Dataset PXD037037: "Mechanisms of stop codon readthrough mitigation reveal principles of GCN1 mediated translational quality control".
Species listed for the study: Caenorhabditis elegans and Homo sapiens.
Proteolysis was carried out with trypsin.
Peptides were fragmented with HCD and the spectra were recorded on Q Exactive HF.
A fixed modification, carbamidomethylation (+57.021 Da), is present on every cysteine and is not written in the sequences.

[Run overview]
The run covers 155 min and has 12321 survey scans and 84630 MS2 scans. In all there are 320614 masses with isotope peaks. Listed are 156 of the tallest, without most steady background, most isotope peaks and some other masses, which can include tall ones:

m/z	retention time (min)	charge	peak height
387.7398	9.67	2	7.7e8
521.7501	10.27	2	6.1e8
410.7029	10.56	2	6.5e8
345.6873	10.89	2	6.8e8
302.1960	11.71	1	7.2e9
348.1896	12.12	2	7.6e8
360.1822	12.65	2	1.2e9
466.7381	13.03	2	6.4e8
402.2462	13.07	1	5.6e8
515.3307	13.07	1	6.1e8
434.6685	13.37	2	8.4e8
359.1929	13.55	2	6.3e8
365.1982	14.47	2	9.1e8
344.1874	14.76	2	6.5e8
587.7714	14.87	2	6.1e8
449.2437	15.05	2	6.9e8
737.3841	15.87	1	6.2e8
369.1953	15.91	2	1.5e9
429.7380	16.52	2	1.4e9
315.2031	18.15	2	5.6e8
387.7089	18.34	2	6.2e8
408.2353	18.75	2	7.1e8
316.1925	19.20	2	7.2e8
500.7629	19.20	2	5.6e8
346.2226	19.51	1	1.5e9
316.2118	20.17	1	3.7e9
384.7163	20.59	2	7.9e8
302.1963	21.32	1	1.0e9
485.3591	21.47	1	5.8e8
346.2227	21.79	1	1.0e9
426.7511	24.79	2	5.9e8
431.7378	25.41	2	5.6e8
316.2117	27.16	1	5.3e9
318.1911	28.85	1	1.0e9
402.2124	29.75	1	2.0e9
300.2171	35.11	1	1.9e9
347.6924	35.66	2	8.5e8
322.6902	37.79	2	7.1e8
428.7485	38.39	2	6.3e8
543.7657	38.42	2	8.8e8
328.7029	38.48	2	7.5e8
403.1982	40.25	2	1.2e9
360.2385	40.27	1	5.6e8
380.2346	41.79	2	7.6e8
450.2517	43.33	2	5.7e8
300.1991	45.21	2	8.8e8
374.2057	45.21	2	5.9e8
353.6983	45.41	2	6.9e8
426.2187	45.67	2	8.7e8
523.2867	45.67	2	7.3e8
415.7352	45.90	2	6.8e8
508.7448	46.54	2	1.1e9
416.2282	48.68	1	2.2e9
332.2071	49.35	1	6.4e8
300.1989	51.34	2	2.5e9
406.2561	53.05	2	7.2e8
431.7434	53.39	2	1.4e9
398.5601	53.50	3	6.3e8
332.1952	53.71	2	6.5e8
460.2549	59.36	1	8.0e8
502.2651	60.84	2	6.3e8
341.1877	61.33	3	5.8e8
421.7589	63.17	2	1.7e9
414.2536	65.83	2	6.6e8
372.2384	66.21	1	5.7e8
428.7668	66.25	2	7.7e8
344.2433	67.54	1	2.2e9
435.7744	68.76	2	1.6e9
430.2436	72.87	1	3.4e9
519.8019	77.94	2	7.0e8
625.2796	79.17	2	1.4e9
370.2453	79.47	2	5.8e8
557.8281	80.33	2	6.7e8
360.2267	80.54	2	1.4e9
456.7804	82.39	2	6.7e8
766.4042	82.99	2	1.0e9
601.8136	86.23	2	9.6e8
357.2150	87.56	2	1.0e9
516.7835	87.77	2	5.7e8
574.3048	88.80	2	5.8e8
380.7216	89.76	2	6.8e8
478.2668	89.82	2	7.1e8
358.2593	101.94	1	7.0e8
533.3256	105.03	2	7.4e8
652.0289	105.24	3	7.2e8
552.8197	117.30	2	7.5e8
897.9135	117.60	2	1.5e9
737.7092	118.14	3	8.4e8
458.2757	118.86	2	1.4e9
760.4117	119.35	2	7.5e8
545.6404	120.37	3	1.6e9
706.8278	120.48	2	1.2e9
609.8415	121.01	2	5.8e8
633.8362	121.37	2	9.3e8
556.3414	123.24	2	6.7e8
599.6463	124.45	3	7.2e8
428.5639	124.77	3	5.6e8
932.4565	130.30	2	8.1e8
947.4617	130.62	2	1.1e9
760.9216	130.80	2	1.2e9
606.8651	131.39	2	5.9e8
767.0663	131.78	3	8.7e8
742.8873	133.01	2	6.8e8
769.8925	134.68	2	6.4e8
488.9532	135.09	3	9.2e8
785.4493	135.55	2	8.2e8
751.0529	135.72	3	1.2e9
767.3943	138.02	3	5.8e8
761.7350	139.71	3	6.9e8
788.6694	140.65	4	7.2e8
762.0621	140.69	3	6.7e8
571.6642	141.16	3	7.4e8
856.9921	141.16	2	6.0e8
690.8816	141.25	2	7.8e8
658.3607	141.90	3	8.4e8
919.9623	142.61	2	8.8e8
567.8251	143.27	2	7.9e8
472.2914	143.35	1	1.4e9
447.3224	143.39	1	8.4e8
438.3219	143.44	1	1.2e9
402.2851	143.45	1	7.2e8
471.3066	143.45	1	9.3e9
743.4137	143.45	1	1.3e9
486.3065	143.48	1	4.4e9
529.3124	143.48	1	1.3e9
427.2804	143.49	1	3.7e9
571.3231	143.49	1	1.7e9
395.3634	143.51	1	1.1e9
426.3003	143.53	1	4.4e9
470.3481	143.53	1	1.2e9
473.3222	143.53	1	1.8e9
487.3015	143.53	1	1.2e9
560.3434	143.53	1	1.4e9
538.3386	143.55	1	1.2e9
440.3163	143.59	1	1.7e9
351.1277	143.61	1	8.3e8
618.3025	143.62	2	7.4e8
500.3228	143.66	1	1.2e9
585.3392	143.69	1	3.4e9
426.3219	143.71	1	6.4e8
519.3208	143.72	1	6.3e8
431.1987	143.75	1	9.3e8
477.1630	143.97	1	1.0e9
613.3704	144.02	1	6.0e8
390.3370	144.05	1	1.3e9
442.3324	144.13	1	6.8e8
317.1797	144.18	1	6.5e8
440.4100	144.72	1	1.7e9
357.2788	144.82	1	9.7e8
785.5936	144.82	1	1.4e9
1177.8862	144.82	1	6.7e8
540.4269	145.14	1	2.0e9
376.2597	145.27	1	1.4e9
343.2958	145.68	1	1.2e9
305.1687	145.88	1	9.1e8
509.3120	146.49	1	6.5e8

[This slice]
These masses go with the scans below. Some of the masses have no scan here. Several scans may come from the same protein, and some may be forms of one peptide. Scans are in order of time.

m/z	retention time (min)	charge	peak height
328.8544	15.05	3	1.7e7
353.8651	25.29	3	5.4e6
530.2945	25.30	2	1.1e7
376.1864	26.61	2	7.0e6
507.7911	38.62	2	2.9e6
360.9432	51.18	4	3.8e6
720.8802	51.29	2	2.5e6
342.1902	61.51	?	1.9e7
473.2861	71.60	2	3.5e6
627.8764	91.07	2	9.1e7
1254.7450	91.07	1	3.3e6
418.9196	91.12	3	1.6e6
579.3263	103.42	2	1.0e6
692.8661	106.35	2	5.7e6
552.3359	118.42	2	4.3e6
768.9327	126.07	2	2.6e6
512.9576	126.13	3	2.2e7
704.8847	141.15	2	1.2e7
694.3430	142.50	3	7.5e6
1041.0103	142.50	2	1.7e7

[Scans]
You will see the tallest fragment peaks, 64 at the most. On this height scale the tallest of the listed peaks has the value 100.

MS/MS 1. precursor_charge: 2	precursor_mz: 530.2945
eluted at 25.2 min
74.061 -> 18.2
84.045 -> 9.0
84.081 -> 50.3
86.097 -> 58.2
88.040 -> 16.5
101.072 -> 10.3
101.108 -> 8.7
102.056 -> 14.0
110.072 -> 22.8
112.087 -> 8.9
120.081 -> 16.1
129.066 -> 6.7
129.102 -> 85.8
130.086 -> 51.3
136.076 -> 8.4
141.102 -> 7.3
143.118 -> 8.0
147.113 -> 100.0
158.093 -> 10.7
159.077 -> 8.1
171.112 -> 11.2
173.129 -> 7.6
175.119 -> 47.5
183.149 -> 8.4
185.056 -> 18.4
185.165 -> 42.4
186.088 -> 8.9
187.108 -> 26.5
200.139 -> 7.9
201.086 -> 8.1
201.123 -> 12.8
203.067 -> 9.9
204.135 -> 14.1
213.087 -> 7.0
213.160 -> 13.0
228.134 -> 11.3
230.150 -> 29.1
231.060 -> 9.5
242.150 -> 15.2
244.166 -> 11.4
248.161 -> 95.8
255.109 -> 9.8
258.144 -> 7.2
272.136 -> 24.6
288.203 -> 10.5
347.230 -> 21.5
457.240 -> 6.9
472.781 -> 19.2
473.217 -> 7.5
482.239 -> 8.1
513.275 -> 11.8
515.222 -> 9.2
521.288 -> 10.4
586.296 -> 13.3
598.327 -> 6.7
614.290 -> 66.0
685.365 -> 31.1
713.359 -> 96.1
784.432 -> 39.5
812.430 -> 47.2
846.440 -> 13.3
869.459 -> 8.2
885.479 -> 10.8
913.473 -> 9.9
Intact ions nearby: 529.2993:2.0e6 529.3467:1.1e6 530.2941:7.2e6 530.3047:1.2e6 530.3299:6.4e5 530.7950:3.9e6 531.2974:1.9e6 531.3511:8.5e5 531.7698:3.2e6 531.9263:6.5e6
Ranking:
#1 DRDAGVVVTK: 99%
Source protein: TAil-Anchored Protein (taap-1, Q21525)
Assigned peaks:
m/z 74.061: Imm-T
m/z 84.081: Imm-K-17
m/z 88.040: a1
m/z 101.072: internal AG-28
m/z 101.108: Imm-K
m/z 112.087: Imm-R-17
m/z 129.066: internal AG
m/z 129.102: y1-18
m/z 130.086: y1-17
m/z 147.113: y1
m/z 173.129: internal VT-28
m/z 201.123: internal VT
m/z 228.134: internal AGV
m/z 230.150: y2-18
m/z 248.161: y2
m/z 255.109: b2-17
m/z 272.136: b2
m/z 347.230: y3
m/z 457.240: b9^2
m/z 472.781: y9^2
m/z 515.222: b5
m/z 521.288: p-18^2
m/z 586.296: a6
m/z 614.290: b6
m/z 685.365: a7
m/z 713.359: b7
m/z 784.432: a8
m/z 812.430: b8
m/z 885.479: a9
m/z 913.473: b9

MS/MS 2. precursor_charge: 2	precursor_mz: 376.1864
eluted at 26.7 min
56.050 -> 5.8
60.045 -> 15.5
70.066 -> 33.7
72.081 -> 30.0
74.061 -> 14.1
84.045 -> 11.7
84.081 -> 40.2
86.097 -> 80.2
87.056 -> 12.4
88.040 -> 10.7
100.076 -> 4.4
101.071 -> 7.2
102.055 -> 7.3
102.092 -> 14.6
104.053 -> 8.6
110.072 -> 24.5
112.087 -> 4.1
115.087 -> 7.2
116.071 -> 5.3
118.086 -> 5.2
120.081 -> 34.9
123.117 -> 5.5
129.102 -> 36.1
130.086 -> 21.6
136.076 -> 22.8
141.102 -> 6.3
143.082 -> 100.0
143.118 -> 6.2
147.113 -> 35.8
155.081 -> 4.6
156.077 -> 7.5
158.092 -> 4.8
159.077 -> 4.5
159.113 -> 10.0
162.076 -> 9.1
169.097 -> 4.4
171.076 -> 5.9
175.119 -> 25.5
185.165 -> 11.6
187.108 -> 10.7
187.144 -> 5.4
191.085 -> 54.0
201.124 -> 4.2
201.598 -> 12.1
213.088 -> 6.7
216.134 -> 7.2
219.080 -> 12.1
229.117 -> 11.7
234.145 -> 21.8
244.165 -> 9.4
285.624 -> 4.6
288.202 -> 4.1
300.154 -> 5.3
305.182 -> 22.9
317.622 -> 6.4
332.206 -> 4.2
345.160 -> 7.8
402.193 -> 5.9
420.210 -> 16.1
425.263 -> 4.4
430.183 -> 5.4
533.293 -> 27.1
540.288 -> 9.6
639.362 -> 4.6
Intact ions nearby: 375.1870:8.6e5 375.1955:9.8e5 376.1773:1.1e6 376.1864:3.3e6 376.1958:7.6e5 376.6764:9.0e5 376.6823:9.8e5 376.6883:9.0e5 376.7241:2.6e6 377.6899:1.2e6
Ranking:
#1 SMLDASK: 99%
Source protein: carnitine O-palmitoyltransferase (cpt-1, Q9U2F2)
Assigned peaks:
m/z 60.045: a1
m/z 84.081: Imm-K-17
m/z 86.097: Imm-L/I
m/z 88.040: Imm-D
m/z 104.053: Imm-M
m/z 129.102: y1-18
m/z 130.086: y1-17
m/z 147.113: y1
m/z 191.085: a2
m/z 216.134: y2-18
m/z 219.080: b2
m/z 234.145: y2
m/z 300.154: internal LDA
m/z 305.182: y3
m/z 420.210: y4
m/z 533.293: y5

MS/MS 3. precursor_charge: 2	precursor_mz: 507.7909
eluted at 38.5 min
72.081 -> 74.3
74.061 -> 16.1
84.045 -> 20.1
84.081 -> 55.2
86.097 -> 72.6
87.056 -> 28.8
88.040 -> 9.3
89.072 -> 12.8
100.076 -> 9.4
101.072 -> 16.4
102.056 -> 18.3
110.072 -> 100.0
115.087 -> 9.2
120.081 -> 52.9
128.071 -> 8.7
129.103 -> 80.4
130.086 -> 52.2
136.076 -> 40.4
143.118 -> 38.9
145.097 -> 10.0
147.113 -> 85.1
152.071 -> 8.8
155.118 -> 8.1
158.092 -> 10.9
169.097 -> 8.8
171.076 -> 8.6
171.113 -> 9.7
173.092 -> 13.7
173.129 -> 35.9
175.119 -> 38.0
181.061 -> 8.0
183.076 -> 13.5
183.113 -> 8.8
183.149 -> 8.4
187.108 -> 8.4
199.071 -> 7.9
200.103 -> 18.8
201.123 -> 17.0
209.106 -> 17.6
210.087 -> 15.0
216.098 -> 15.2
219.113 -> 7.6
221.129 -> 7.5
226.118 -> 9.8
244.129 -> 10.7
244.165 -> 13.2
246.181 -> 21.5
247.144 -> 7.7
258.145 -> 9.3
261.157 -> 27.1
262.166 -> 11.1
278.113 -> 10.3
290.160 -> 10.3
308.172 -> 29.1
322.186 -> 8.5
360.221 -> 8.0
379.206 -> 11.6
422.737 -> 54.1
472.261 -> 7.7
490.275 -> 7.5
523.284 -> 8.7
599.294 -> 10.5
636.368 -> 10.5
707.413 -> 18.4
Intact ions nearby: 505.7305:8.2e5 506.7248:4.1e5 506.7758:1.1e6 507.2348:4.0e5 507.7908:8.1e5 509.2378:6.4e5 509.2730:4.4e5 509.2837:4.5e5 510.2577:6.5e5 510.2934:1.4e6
Ranking:
#1 AVHALYNVK: 99%
Source protein: Large ribosomal subunit protein uL23B (rpl-23A.2, Q20647)
Assigned peaks:
m/z 72.081: Imm-V
m/z 84.081: Imm-K-17
m/z 86.097: Imm-L/I
m/z 87.056: Imm-N
m/z 110.072: Imm-H
m/z 129.103: y1-18
m/z 130.086: y1-17
m/z 136.076: Imm-Y
m/z 143.118: a2
m/z 147.113: y1
m/z 171.113: b2
m/z 246.181: y2
m/z 278.113: internal YN
m/z 290.160: b3-18
m/z 308.172: b3
m/z 322.186: internal HAL
m/z 360.221: y3
m/z 379.206: b4
m/z 422.737: y7^2
m/z 523.284: y4
m/z 636.368: y5
m/z 707.413: y6

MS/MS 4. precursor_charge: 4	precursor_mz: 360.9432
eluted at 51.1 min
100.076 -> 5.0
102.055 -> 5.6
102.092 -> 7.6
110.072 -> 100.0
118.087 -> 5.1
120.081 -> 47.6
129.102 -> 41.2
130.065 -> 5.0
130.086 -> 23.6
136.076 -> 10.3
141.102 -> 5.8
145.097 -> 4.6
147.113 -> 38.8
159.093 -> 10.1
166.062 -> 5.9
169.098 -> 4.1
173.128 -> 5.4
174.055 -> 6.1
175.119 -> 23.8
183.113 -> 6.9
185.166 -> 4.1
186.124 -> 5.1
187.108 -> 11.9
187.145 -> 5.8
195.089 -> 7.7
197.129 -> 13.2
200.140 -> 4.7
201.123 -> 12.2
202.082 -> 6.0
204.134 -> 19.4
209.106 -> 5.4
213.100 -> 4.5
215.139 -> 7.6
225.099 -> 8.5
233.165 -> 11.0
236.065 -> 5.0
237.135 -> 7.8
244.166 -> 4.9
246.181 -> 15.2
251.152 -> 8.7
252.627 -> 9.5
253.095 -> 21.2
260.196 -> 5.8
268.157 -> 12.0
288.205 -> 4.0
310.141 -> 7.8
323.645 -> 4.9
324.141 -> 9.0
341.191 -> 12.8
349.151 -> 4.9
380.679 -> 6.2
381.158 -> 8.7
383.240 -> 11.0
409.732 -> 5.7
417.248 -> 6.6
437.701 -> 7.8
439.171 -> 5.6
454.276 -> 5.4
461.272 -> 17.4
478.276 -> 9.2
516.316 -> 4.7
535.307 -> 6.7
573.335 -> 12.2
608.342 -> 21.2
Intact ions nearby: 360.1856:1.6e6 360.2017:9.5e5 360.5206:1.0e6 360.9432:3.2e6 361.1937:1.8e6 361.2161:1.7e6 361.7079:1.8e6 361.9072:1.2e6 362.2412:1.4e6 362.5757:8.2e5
Ranking:
#1 LDHWAHNLLHGK: 99%
Source protein: carnitine O-palmitoyltransferase (cpt-1, Q9U2F2)
Assigned peaks:
m/z 110.072: Imm-H
m/z 129.102: y1-18
m/z 130.086: y1-17
m/z 147.113: y1
m/z 159.093: Imm-W
m/z 186.124: y2-18
m/z 187.108: y2-17
m/z 201.123: a2
m/z 204.134: y2
m/z 341.191: y3
m/z 380.679: b6^2
m/z 409.732: y7^2
m/z 437.701: b7^2
m/z 439.171: internal DHW
m/z 454.276: y4
m/z 478.276: internal HNLL

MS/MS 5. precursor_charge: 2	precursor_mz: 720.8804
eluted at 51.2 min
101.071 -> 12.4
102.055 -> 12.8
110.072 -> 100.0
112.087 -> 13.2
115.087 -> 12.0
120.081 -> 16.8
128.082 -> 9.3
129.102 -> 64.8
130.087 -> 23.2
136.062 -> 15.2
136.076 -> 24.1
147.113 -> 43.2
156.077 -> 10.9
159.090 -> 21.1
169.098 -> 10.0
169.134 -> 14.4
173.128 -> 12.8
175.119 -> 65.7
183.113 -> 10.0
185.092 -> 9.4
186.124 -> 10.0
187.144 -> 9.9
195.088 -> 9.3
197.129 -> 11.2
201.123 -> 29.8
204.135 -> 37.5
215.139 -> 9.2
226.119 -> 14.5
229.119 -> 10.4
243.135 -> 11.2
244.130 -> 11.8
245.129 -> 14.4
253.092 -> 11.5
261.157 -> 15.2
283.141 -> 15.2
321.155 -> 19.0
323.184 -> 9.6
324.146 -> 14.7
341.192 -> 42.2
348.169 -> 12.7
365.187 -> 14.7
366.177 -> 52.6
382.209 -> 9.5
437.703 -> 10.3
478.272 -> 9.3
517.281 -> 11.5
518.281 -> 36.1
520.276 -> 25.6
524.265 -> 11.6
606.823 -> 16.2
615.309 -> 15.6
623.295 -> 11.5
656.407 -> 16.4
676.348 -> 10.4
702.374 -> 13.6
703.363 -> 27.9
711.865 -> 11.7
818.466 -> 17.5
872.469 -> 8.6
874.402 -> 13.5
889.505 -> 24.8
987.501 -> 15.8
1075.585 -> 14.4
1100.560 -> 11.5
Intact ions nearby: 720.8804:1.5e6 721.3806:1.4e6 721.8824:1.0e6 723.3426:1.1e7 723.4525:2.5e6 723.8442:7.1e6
The same neutral mass as scan 4, at another charge and at about the same time. Shared peaks include scan 4's b7^2, y1, y2 and y3.
Ranking:
#1 LDHWAHNLLHGK: 99%
Source protein: carnitine O-palmitoyltransferase (cpt-1, Q9U2F2)
Assigned peaks:
m/z 110.072: Imm-H
m/z 129.102: y1-18
m/z 130.087: y1-17
m/z 147.113: y1
m/z 159.090: Imm-W
m/z 186.124: y2-18
m/z 195.088: internal HG
m/z 201.123: a2
m/z 204.135: y2
m/z 229.119: b2
m/z 253.092: internal DH
m/z 323.184: y3-18
m/z 324.146: internal HW
m/z 341.192: y3
m/z 348.169: b3-18
m/z 366.177: b3
m/z 437.703: b7^2
m/z 606.823: y10^2
m/z 623.295: b5
m/z 711.865: p-18^2
m/z 818.466: y7
m/z 872.469: y8-17
m/z 874.402: b7
m/z 889.505: y8
m/z 1075.585: y9
m/z 1100.560: b9

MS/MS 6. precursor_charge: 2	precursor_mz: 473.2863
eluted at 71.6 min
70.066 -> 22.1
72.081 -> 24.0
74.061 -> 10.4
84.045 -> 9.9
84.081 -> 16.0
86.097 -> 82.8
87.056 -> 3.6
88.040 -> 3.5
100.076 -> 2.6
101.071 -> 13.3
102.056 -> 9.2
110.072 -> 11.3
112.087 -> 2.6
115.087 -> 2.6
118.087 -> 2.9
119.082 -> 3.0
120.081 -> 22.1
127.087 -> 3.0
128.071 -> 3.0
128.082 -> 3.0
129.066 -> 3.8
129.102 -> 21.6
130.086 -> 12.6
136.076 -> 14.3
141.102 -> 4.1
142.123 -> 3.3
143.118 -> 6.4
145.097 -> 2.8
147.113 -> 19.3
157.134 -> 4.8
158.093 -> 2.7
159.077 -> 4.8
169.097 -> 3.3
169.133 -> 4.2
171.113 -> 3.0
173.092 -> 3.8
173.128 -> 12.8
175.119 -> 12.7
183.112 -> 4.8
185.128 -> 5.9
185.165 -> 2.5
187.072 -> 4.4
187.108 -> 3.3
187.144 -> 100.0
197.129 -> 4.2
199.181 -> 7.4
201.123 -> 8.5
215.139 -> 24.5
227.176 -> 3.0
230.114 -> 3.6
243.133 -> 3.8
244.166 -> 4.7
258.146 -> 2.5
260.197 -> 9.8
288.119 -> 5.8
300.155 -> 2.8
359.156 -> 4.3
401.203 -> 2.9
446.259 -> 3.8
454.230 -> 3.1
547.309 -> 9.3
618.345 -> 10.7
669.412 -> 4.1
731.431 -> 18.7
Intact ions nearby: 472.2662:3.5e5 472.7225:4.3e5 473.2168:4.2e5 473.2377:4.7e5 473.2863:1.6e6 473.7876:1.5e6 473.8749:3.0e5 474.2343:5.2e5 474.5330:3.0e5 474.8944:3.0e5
Ranking:
#1 TILATGELK: 99%
Source protein: Putative deoxyribose-phosphate aldolase (F09E5.3, Q19264)
Assigned peaks:
m/z 74.061: a1
m/z 84.045: Imm-E-18
m/z 84.081: Imm-K-17
m/z 86.097: Imm-L/I
m/z 102.056: Imm-E
m/z 129.102: y1-18
m/z 130.086: y1-17
m/z 145.097: internal AT-28
m/z 147.113: y1
m/z 157.134: internal LA-28
m/z 159.077: internal TG
m/z 173.092: internal AT
m/z 185.128: internal LA
m/z 187.072: internal GE
m/z 187.144: a2
m/z 197.129: b2-18
m/z 199.181: internal IL-28
m/z 215.139: b2
m/z 227.176: internal IL
m/z 230.114: internal ATG
m/z 243.133: internal EL
m/z 260.197: y2
m/z 288.119: internal TGE
m/z 300.155: internal GEL
m/z 359.156: internal ATGE
m/z 401.203: internal TGEL
m/z 446.259: y4
m/z 547.309: y5
m/z 618.345: y6
m/z 731.431: y7

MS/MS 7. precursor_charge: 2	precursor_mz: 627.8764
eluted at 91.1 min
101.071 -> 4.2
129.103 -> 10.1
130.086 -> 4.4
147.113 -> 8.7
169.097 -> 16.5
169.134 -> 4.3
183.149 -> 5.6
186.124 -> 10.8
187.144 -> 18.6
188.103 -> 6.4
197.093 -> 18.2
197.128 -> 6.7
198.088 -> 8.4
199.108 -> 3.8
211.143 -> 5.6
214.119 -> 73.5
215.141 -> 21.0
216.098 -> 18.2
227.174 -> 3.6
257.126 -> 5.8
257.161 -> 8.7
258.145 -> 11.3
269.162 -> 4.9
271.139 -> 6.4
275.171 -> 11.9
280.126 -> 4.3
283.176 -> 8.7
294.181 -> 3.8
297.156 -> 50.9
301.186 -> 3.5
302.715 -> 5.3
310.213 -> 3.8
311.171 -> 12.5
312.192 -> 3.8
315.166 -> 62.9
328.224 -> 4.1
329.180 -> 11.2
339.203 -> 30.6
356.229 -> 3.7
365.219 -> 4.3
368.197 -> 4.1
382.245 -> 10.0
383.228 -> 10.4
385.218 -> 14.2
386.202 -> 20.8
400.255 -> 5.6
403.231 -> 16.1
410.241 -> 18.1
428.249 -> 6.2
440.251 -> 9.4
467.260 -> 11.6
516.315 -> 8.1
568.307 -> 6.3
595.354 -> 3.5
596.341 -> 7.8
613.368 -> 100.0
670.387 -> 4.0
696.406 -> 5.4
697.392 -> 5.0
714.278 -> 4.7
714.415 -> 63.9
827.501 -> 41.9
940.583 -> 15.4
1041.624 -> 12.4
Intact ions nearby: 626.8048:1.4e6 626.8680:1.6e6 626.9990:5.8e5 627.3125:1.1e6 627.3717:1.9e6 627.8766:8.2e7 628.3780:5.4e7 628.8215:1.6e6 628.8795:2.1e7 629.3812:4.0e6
Ranking:
#1 VNTLITPLQQK: 99%
Source protein: Large ribosomal subunit protein uL23B (rpl-23A.2, Q20647) (or a close relative)
Assigned peaks:
m/z 101.071: Imm-Q
m/z 129.103: y1-18
m/z 130.086: y1-17
m/z 147.113: y1
m/z 183.149: internal PL-28
m/z 186.124: a2
m/z 187.144: internal TL-28
m/z 188.103: internal NT-28
m/z 197.093: b2-17
m/z 197.128: internal TL-18
m/z 198.088: internal NT-18
m/z 199.108: internal TP
m/z 211.143: internal PL
m/z 214.119: b2
m/z 215.141: internal TL
m/z 216.098: internal NT
m/z 227.174: internal LI
m/z 257.126: internal QQ
m/z 257.161: y2-18
m/z 258.145: y2-17
m/z 275.171: y2
m/z 294.181: internal ITP-18
m/z 297.156: b3-18
m/z 310.213: internal TLI-18
m/z 311.171: internal NTL-18
m/z 312.192: internal ITP
m/z 315.166: b3
m/z 328.224: internal TLI
m/z 329.180: internal NTL
m/z 339.203: internal PLQ
m/z 385.218: y3-18
m/z 386.202: y3-17
m/z 400.255: a4
m/z 403.231: y3
m/z 410.241: b4-18
m/z 428.249: b4
m/z 440.251: internal TPLQ
m/z 467.260: internal PLQQ
m/z 516.315: y4
m/z 596.341: y5-17
m/z 613.368: y5
m/z 696.406: y6-18
m/z 697.392: y6-17
m/z 714.415: y6
m/z 827.501: y7
m/z 940.583: y8
m/z 1041.624: y9

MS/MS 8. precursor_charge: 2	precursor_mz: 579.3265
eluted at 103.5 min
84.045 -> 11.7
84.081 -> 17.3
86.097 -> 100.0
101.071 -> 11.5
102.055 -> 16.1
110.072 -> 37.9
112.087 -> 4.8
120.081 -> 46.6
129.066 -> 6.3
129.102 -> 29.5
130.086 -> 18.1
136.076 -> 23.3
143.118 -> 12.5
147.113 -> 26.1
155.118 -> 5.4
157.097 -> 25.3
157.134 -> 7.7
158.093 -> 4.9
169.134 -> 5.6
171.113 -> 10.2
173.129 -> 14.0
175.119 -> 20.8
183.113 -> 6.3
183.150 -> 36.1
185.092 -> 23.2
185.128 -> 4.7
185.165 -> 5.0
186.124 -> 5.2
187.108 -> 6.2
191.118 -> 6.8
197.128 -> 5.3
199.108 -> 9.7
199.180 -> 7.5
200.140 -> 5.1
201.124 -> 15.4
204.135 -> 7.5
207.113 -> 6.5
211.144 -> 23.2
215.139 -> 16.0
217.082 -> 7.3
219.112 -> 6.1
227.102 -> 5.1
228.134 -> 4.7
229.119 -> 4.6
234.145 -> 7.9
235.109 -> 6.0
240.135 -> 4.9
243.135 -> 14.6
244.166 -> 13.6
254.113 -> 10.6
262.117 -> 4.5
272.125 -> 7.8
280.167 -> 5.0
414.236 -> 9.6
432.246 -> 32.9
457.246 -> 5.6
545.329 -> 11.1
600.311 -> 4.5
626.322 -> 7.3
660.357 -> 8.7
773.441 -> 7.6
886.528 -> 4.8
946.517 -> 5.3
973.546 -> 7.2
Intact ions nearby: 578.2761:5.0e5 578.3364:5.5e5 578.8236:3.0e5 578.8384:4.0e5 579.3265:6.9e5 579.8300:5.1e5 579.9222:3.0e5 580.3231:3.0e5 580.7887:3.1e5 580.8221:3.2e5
Ranking:
#1 SPSLLDIPTSK: 99%
Source protein: RAVE complex protein Rav1 C-terminal domain-containing protein (rbc-1, A0A4V0IKJ4)
Assigned peaks:
m/z 84.081: Imm-K-17
m/z 86.097: Imm-L/I
m/z 129.102: y1-18
m/z 130.086: y1-17
m/z 147.113: y1
m/z 157.097: a2
m/z 185.092: b2
m/z 234.145: y2
m/z 254.113: b3-18
m/z 272.125: b3
m/z 414.236: y4-18
m/z 432.246: y4
m/z 545.329: y5
m/z 660.357: y6
m/z 773.441: y7
m/z 886.528: y8

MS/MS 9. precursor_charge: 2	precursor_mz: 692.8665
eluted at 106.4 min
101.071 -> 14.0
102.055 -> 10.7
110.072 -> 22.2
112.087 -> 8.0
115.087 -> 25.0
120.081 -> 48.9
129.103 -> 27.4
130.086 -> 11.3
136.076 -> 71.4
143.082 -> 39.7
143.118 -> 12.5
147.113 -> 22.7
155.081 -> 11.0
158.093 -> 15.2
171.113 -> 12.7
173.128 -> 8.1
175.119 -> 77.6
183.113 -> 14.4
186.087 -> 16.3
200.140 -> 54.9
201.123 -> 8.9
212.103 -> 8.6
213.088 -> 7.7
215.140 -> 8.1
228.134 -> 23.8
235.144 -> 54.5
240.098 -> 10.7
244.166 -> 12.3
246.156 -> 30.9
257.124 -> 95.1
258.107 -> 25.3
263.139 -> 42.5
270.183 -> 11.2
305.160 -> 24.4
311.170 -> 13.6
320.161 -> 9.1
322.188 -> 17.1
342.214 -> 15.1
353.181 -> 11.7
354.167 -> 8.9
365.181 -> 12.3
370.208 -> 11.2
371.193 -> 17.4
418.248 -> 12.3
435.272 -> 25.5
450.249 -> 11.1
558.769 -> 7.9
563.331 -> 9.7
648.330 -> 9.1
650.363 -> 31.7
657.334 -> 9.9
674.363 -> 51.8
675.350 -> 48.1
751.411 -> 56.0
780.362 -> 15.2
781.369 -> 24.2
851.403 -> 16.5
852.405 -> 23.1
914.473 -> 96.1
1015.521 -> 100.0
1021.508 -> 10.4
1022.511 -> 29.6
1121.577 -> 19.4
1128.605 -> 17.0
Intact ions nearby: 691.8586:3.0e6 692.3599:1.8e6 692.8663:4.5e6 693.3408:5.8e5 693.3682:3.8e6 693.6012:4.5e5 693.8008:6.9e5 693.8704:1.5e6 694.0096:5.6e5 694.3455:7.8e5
Ranking:
#1 AANLTYTSLQFR: 99%
Source protein: carnitine O-palmitoyltransferase (cpt-1, Q9U2F2)
Assigned peaks:
m/z 101.071: Imm-Q
m/z 112.087: Imm-R-17
m/z 115.087: a2
m/z 120.081: Imm-F
m/z 136.076: Imm-Y
m/z 143.082: b2
m/z 158.093: y1-17
m/z 173.128: internal SL-28
m/z 175.119: y1
m/z 183.113: internal SL-18
m/z 186.087: internal AN
m/z 200.140: internal NL-28
m/z 201.123: internal SL
m/z 215.140: internal LT
m/z 228.134: internal NL
m/z 240.098: b3-17
m/z 257.124: b3
m/z 305.160: y2-17
m/z 322.188: y2
m/z 342.214: a4
m/z 353.181: b4-17
m/z 370.208: b4
m/z 450.249: y3
m/z 563.331: y4
m/z 650.363: y5
m/z 751.411: y6
m/z 914.473: y7
m/z 1015.521: y8
m/z 1128.605: y9

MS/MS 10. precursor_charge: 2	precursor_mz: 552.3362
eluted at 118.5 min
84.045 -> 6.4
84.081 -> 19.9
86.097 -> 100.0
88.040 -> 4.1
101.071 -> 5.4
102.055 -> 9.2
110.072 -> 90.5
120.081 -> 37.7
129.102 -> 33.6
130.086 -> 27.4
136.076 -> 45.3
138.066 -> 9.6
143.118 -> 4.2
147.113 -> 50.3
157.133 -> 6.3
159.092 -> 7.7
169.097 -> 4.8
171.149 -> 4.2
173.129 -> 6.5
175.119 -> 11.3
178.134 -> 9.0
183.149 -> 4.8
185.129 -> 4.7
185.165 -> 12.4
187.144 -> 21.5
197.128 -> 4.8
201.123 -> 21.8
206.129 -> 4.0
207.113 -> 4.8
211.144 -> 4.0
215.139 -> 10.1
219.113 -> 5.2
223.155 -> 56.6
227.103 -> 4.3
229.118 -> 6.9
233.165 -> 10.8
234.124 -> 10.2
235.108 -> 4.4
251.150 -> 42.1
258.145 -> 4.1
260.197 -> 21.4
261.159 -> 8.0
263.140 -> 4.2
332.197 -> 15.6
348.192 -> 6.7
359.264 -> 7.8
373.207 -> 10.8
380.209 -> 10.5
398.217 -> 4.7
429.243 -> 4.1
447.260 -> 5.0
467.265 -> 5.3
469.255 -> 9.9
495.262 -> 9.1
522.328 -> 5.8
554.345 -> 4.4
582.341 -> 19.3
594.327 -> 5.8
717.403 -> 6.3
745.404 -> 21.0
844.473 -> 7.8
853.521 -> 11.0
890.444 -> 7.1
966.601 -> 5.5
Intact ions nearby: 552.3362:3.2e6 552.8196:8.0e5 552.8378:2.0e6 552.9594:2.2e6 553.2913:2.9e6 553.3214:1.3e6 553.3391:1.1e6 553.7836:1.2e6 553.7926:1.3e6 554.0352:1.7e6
Ranking:
#1 HLFALYVIK: 99%
Source protein: carnitine O-palmitoyltransferase (cpt-1, Q9U2F2)
Assigned peaks:
m/z 84.081: Imm-K-17
m/z 86.097: Imm-L/I
m/z 110.072: Imm-H
m/z 120.081: Imm-F
m/z 129.102: y1-18
m/z 130.086: y1-17
m/z 136.076: Imm-Y
m/z 147.113: y1
m/z 157.133: internal AL-28
m/z 185.129: internal AL
m/z 219.113: internal FA
m/z 223.155: a2
m/z 233.165: internal LF-28
m/z 251.150: b2
m/z 260.197: y2
m/z 261.159: internal LF
m/z 263.140: internal YV
m/z 332.197: internal LFA
m/z 348.192: internal ALY
m/z 359.264: y3
m/z 373.207: b6^2
m/z 380.209: b3-18
m/z 398.217: b3
m/z 447.260: internal ALYV
m/z 469.255: b4
m/z 495.262: internal FALY
m/z 522.328: y4
m/z 554.345: a5
m/z 582.341: b5
m/z 717.403: a6
m/z 745.404: b6
m/z 844.473: b7
m/z 853.521: y7
m/z 966.601: y8

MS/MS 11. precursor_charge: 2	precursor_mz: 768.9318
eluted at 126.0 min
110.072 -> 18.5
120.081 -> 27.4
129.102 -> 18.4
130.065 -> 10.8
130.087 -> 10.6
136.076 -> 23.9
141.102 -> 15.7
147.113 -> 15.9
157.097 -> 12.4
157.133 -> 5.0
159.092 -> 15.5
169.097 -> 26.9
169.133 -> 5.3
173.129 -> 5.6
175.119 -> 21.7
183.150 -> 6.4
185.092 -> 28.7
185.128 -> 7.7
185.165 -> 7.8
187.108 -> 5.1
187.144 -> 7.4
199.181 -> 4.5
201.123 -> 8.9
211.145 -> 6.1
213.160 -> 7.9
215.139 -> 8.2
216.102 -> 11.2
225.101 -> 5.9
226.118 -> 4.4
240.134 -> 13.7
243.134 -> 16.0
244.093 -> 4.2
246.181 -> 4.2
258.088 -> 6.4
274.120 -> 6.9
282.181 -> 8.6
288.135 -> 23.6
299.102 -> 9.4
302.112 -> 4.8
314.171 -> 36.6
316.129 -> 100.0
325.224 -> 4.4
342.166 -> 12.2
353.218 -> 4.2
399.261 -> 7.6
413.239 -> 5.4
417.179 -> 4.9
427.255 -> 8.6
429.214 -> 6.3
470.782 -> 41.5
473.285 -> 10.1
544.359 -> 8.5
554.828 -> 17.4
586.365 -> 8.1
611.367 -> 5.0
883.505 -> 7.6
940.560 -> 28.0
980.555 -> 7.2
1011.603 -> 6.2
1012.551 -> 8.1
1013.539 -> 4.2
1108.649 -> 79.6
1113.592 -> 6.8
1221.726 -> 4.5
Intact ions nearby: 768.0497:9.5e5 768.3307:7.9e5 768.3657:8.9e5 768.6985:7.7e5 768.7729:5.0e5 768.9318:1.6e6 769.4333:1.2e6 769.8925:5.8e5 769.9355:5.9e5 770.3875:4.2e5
Ranking:
#1 WEIPAPALDQIRK: 99%
Source protein: carnitine O-palmitoyltransferase (cpt-1, Q9U2F2)
Assigned peaks:
m/z 129.102: y1-18
m/z 130.087: y1-17
m/z 141.102: internal PA-28
m/z 147.113: y1
m/z 157.133: internal AL-28
m/z 159.092: Imm-W
m/z 169.097: internal PA
m/z 183.150: internal IP-28
m/z 185.128: internal AL
m/z 211.145: internal IP
m/z 215.139: internal EI-28
m/z 240.134: internal APA
m/z 243.134: internal EI
m/z 244.093: internal DQ
m/z 282.181: internal IPA
m/z 288.135: a2
m/z 316.129: b2
m/z 353.218: internal APAL
m/z 429.214: b3
m/z 470.782: y8^2
m/z 544.359: y4
m/z 554.828: y10^2
m/z 611.367: y11^2
m/z 940.560: y8
m/z 1011.603: y9
m/z 1108.649: y10
m/z 1221.726: y11

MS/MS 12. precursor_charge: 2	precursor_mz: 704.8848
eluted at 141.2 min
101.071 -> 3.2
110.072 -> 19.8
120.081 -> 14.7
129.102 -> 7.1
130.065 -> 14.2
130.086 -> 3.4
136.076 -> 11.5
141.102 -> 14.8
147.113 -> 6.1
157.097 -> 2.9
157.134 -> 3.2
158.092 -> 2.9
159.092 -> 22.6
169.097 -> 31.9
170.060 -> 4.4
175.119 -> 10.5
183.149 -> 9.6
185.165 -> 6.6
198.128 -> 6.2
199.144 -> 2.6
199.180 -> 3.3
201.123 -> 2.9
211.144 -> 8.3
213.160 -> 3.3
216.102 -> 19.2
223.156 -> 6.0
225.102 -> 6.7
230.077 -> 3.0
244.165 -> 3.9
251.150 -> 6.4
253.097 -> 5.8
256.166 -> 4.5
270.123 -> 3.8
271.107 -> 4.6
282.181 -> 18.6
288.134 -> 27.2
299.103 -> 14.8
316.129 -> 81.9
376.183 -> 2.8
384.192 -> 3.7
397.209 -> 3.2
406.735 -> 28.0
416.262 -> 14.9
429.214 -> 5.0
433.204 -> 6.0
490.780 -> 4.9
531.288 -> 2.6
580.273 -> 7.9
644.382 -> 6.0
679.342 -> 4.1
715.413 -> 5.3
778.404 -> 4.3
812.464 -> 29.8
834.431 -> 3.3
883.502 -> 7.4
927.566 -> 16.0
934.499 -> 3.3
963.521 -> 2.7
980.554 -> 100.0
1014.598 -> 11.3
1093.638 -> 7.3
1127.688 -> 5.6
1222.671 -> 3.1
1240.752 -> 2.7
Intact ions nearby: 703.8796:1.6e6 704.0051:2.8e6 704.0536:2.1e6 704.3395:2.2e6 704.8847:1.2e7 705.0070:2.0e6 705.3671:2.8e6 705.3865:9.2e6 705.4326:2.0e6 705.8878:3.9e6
Against scan 11, this peptide measures about 128.09 Da lighter. Recurring here: that scan's b2 and b3. Moved by the same mass, divided by the ion's charge: that scan's y4 to 416.262 (y3 here), y8 to 812.464 (y7 here), y8^2 to 406.735 (y7^2 here), y9 to 883.502 (y8 here), y10 to 980.554 (y9 here).
Ranking:
#1 WEIPAPALDQIR: 99%
Source protein: carnitine O-palmitoyltransferase (cpt-1, Q9U2F2)
Assigned peaks:
m/z 101.071: Imm-Q
m/z 141.102: internal PA-28
m/z 158.092: y1-17
m/z 159.092: Imm-W
m/z 169.097: internal PA
m/z 175.119: y1
m/z 183.149: internal IP-28
m/z 211.144: internal IP
m/z 282.181: internal IPA
m/z 288.134: a2
m/z 316.129: b2
m/z 397.209: internal PALD
m/z 406.735: y7^2
m/z 416.262: y3
m/z 429.214: b3
m/z 490.780: y9^2
m/z 531.288: y4
m/z 715.413: y6
m/z 812.464: y7
m/z 883.502: y8
m/z 963.521: y9-17
m/z 980.554: y9
m/z 1093.638: y10
m/z 1222.671: y11

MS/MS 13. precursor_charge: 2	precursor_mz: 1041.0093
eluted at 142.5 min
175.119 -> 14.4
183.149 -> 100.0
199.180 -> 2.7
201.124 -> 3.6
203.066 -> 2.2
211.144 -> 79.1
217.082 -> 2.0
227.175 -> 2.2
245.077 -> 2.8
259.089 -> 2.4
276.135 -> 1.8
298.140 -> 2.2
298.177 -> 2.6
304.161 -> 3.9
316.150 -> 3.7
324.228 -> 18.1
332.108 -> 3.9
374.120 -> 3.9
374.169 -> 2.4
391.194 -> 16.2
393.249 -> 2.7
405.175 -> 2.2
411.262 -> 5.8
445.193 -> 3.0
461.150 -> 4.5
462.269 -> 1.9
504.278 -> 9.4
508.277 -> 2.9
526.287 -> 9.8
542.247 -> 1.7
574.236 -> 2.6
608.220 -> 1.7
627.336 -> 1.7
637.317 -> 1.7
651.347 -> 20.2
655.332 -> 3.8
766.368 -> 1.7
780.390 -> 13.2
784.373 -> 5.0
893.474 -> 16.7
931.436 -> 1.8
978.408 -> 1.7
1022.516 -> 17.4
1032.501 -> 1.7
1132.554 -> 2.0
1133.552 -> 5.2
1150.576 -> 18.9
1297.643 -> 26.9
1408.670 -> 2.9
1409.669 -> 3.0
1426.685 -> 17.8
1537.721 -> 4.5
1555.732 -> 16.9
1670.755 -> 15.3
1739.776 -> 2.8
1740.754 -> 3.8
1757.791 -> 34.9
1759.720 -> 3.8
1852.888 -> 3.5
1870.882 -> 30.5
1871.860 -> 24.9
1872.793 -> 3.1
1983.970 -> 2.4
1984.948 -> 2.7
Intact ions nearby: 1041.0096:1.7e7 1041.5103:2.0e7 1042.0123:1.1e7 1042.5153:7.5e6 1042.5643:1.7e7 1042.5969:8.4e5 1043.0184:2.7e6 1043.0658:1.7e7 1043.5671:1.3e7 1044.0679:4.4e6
Ranking:
#1 PILSDEEFQELEFLSER: 99%
Source protein: carnitine O-palmitoyltransferase (cpt-1, Q9U2F2)
Assigned peaks:
m/z 175.119: y1
m/z 183.149: a2
m/z 199.180: internal IL-28
m/z 201.124: internal LS
m/z 203.066: internal SD
m/z 211.144: b2
m/z 217.082: internal SE
m/z 227.175: internal IL
m/z 245.077: internal DE
m/z 276.135: internal FQ
m/z 298.140: internal LSD-18
m/z 304.161: y2
m/z 316.150: internal LSD
m/z 324.228: b3
m/z 332.108: internal SDE
m/z 374.120: internal DEE
m/z 374.169: y3-17
m/z 391.194: y3
m/z 393.249: b4-18
m/z 405.175: internal EFQ
m/z 411.262: b4
m/z 445.193: internal LSDE
m/z 461.150: internal SDEE
m/z 504.278: y4
m/z 508.277: b5-18
m/z 526.287: b5
m/z 627.336: a6
m/z 637.317: b6-18
m/z 651.347: y5
m/z 655.332: b6
m/z 766.368: b7-18
m/z 780.390: y6
m/z 784.373: b7
m/z 893.474: y7
m/z 931.436: b8
m/z 1022.516: y8
m/z 1032.501: p-17^2
m/z 1132.554: y9-18
m/z 1133.552: y9-17
m/z 1150.576: y9
m/z 1297.643: y10
m/z 1408.670: y11-18
m/z 1409.669: y11-17
m/z 1426.685: y11
m/z 1537.721: y12-18
m/z 1555.732: y12
m/z 1670.755: y13
m/z 1739.776: y14-18
m/z 1740.754: y14-17
m/z 1757.791: y14
m/z 1870.882: y15
m/z 1983.970: y16

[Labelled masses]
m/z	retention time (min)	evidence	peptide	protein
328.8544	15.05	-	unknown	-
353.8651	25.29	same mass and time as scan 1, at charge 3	DRDAGVVVTK	taap-1
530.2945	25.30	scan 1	DRDAGVVVTK	taap-1
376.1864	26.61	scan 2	SMLDASK	cpt-1
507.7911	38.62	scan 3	AVHALYNVK	rpl-23A.2
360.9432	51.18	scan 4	LDHWAHNLLHGK	cpt-1
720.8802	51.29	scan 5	LDHWAHNLLHGK	cpt-1
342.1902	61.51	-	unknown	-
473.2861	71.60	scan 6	TILATGELK	F09E5.3
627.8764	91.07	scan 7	VNTLITPLQQK	rpl-23A.2 (or a close relative)
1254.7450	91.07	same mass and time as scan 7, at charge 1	VNTLITPLQQK	rpl-23A.2 (or a close relative)
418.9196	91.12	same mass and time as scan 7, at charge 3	VNTLITPLQQK	rpl-23A.2 (or a close relative)
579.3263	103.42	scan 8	SPSLLDIPTSK	rbc-1
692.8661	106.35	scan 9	AANLTYTSLQFR	cpt-1
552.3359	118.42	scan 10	HLFALYVIK	cpt-1
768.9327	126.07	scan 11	WEIPAPALDQIRK	cpt-1
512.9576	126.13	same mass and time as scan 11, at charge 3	WEIPAPALDQIRK	cpt-1
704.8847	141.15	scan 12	WEIPAPALDQIR	cpt-1
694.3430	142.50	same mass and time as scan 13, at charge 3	PILSDEEFQELEFLSER	cpt-1
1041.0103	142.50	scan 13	PILSDEEFQELEFLSER	cpt-1

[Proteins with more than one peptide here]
- Scans 2, 4, 5, 9, 10, 11, 12 and 13: 7 peptides of carnitine O-palmitoyltransferase (cpt-1, Q9U2F2). These scans cover residues 193-209, 273-284, 437-448, 520-532, 618-624 and 656-664 of its 779 residues.
- Scans 3 and 7: 2 peptides of Large ribosomal subunit protein uL23B (rpl-23A.2, Q20647). These scans cover residues 102-110 and 114-124 of its 146 residues. 1 of the peptides could also come from a close relative.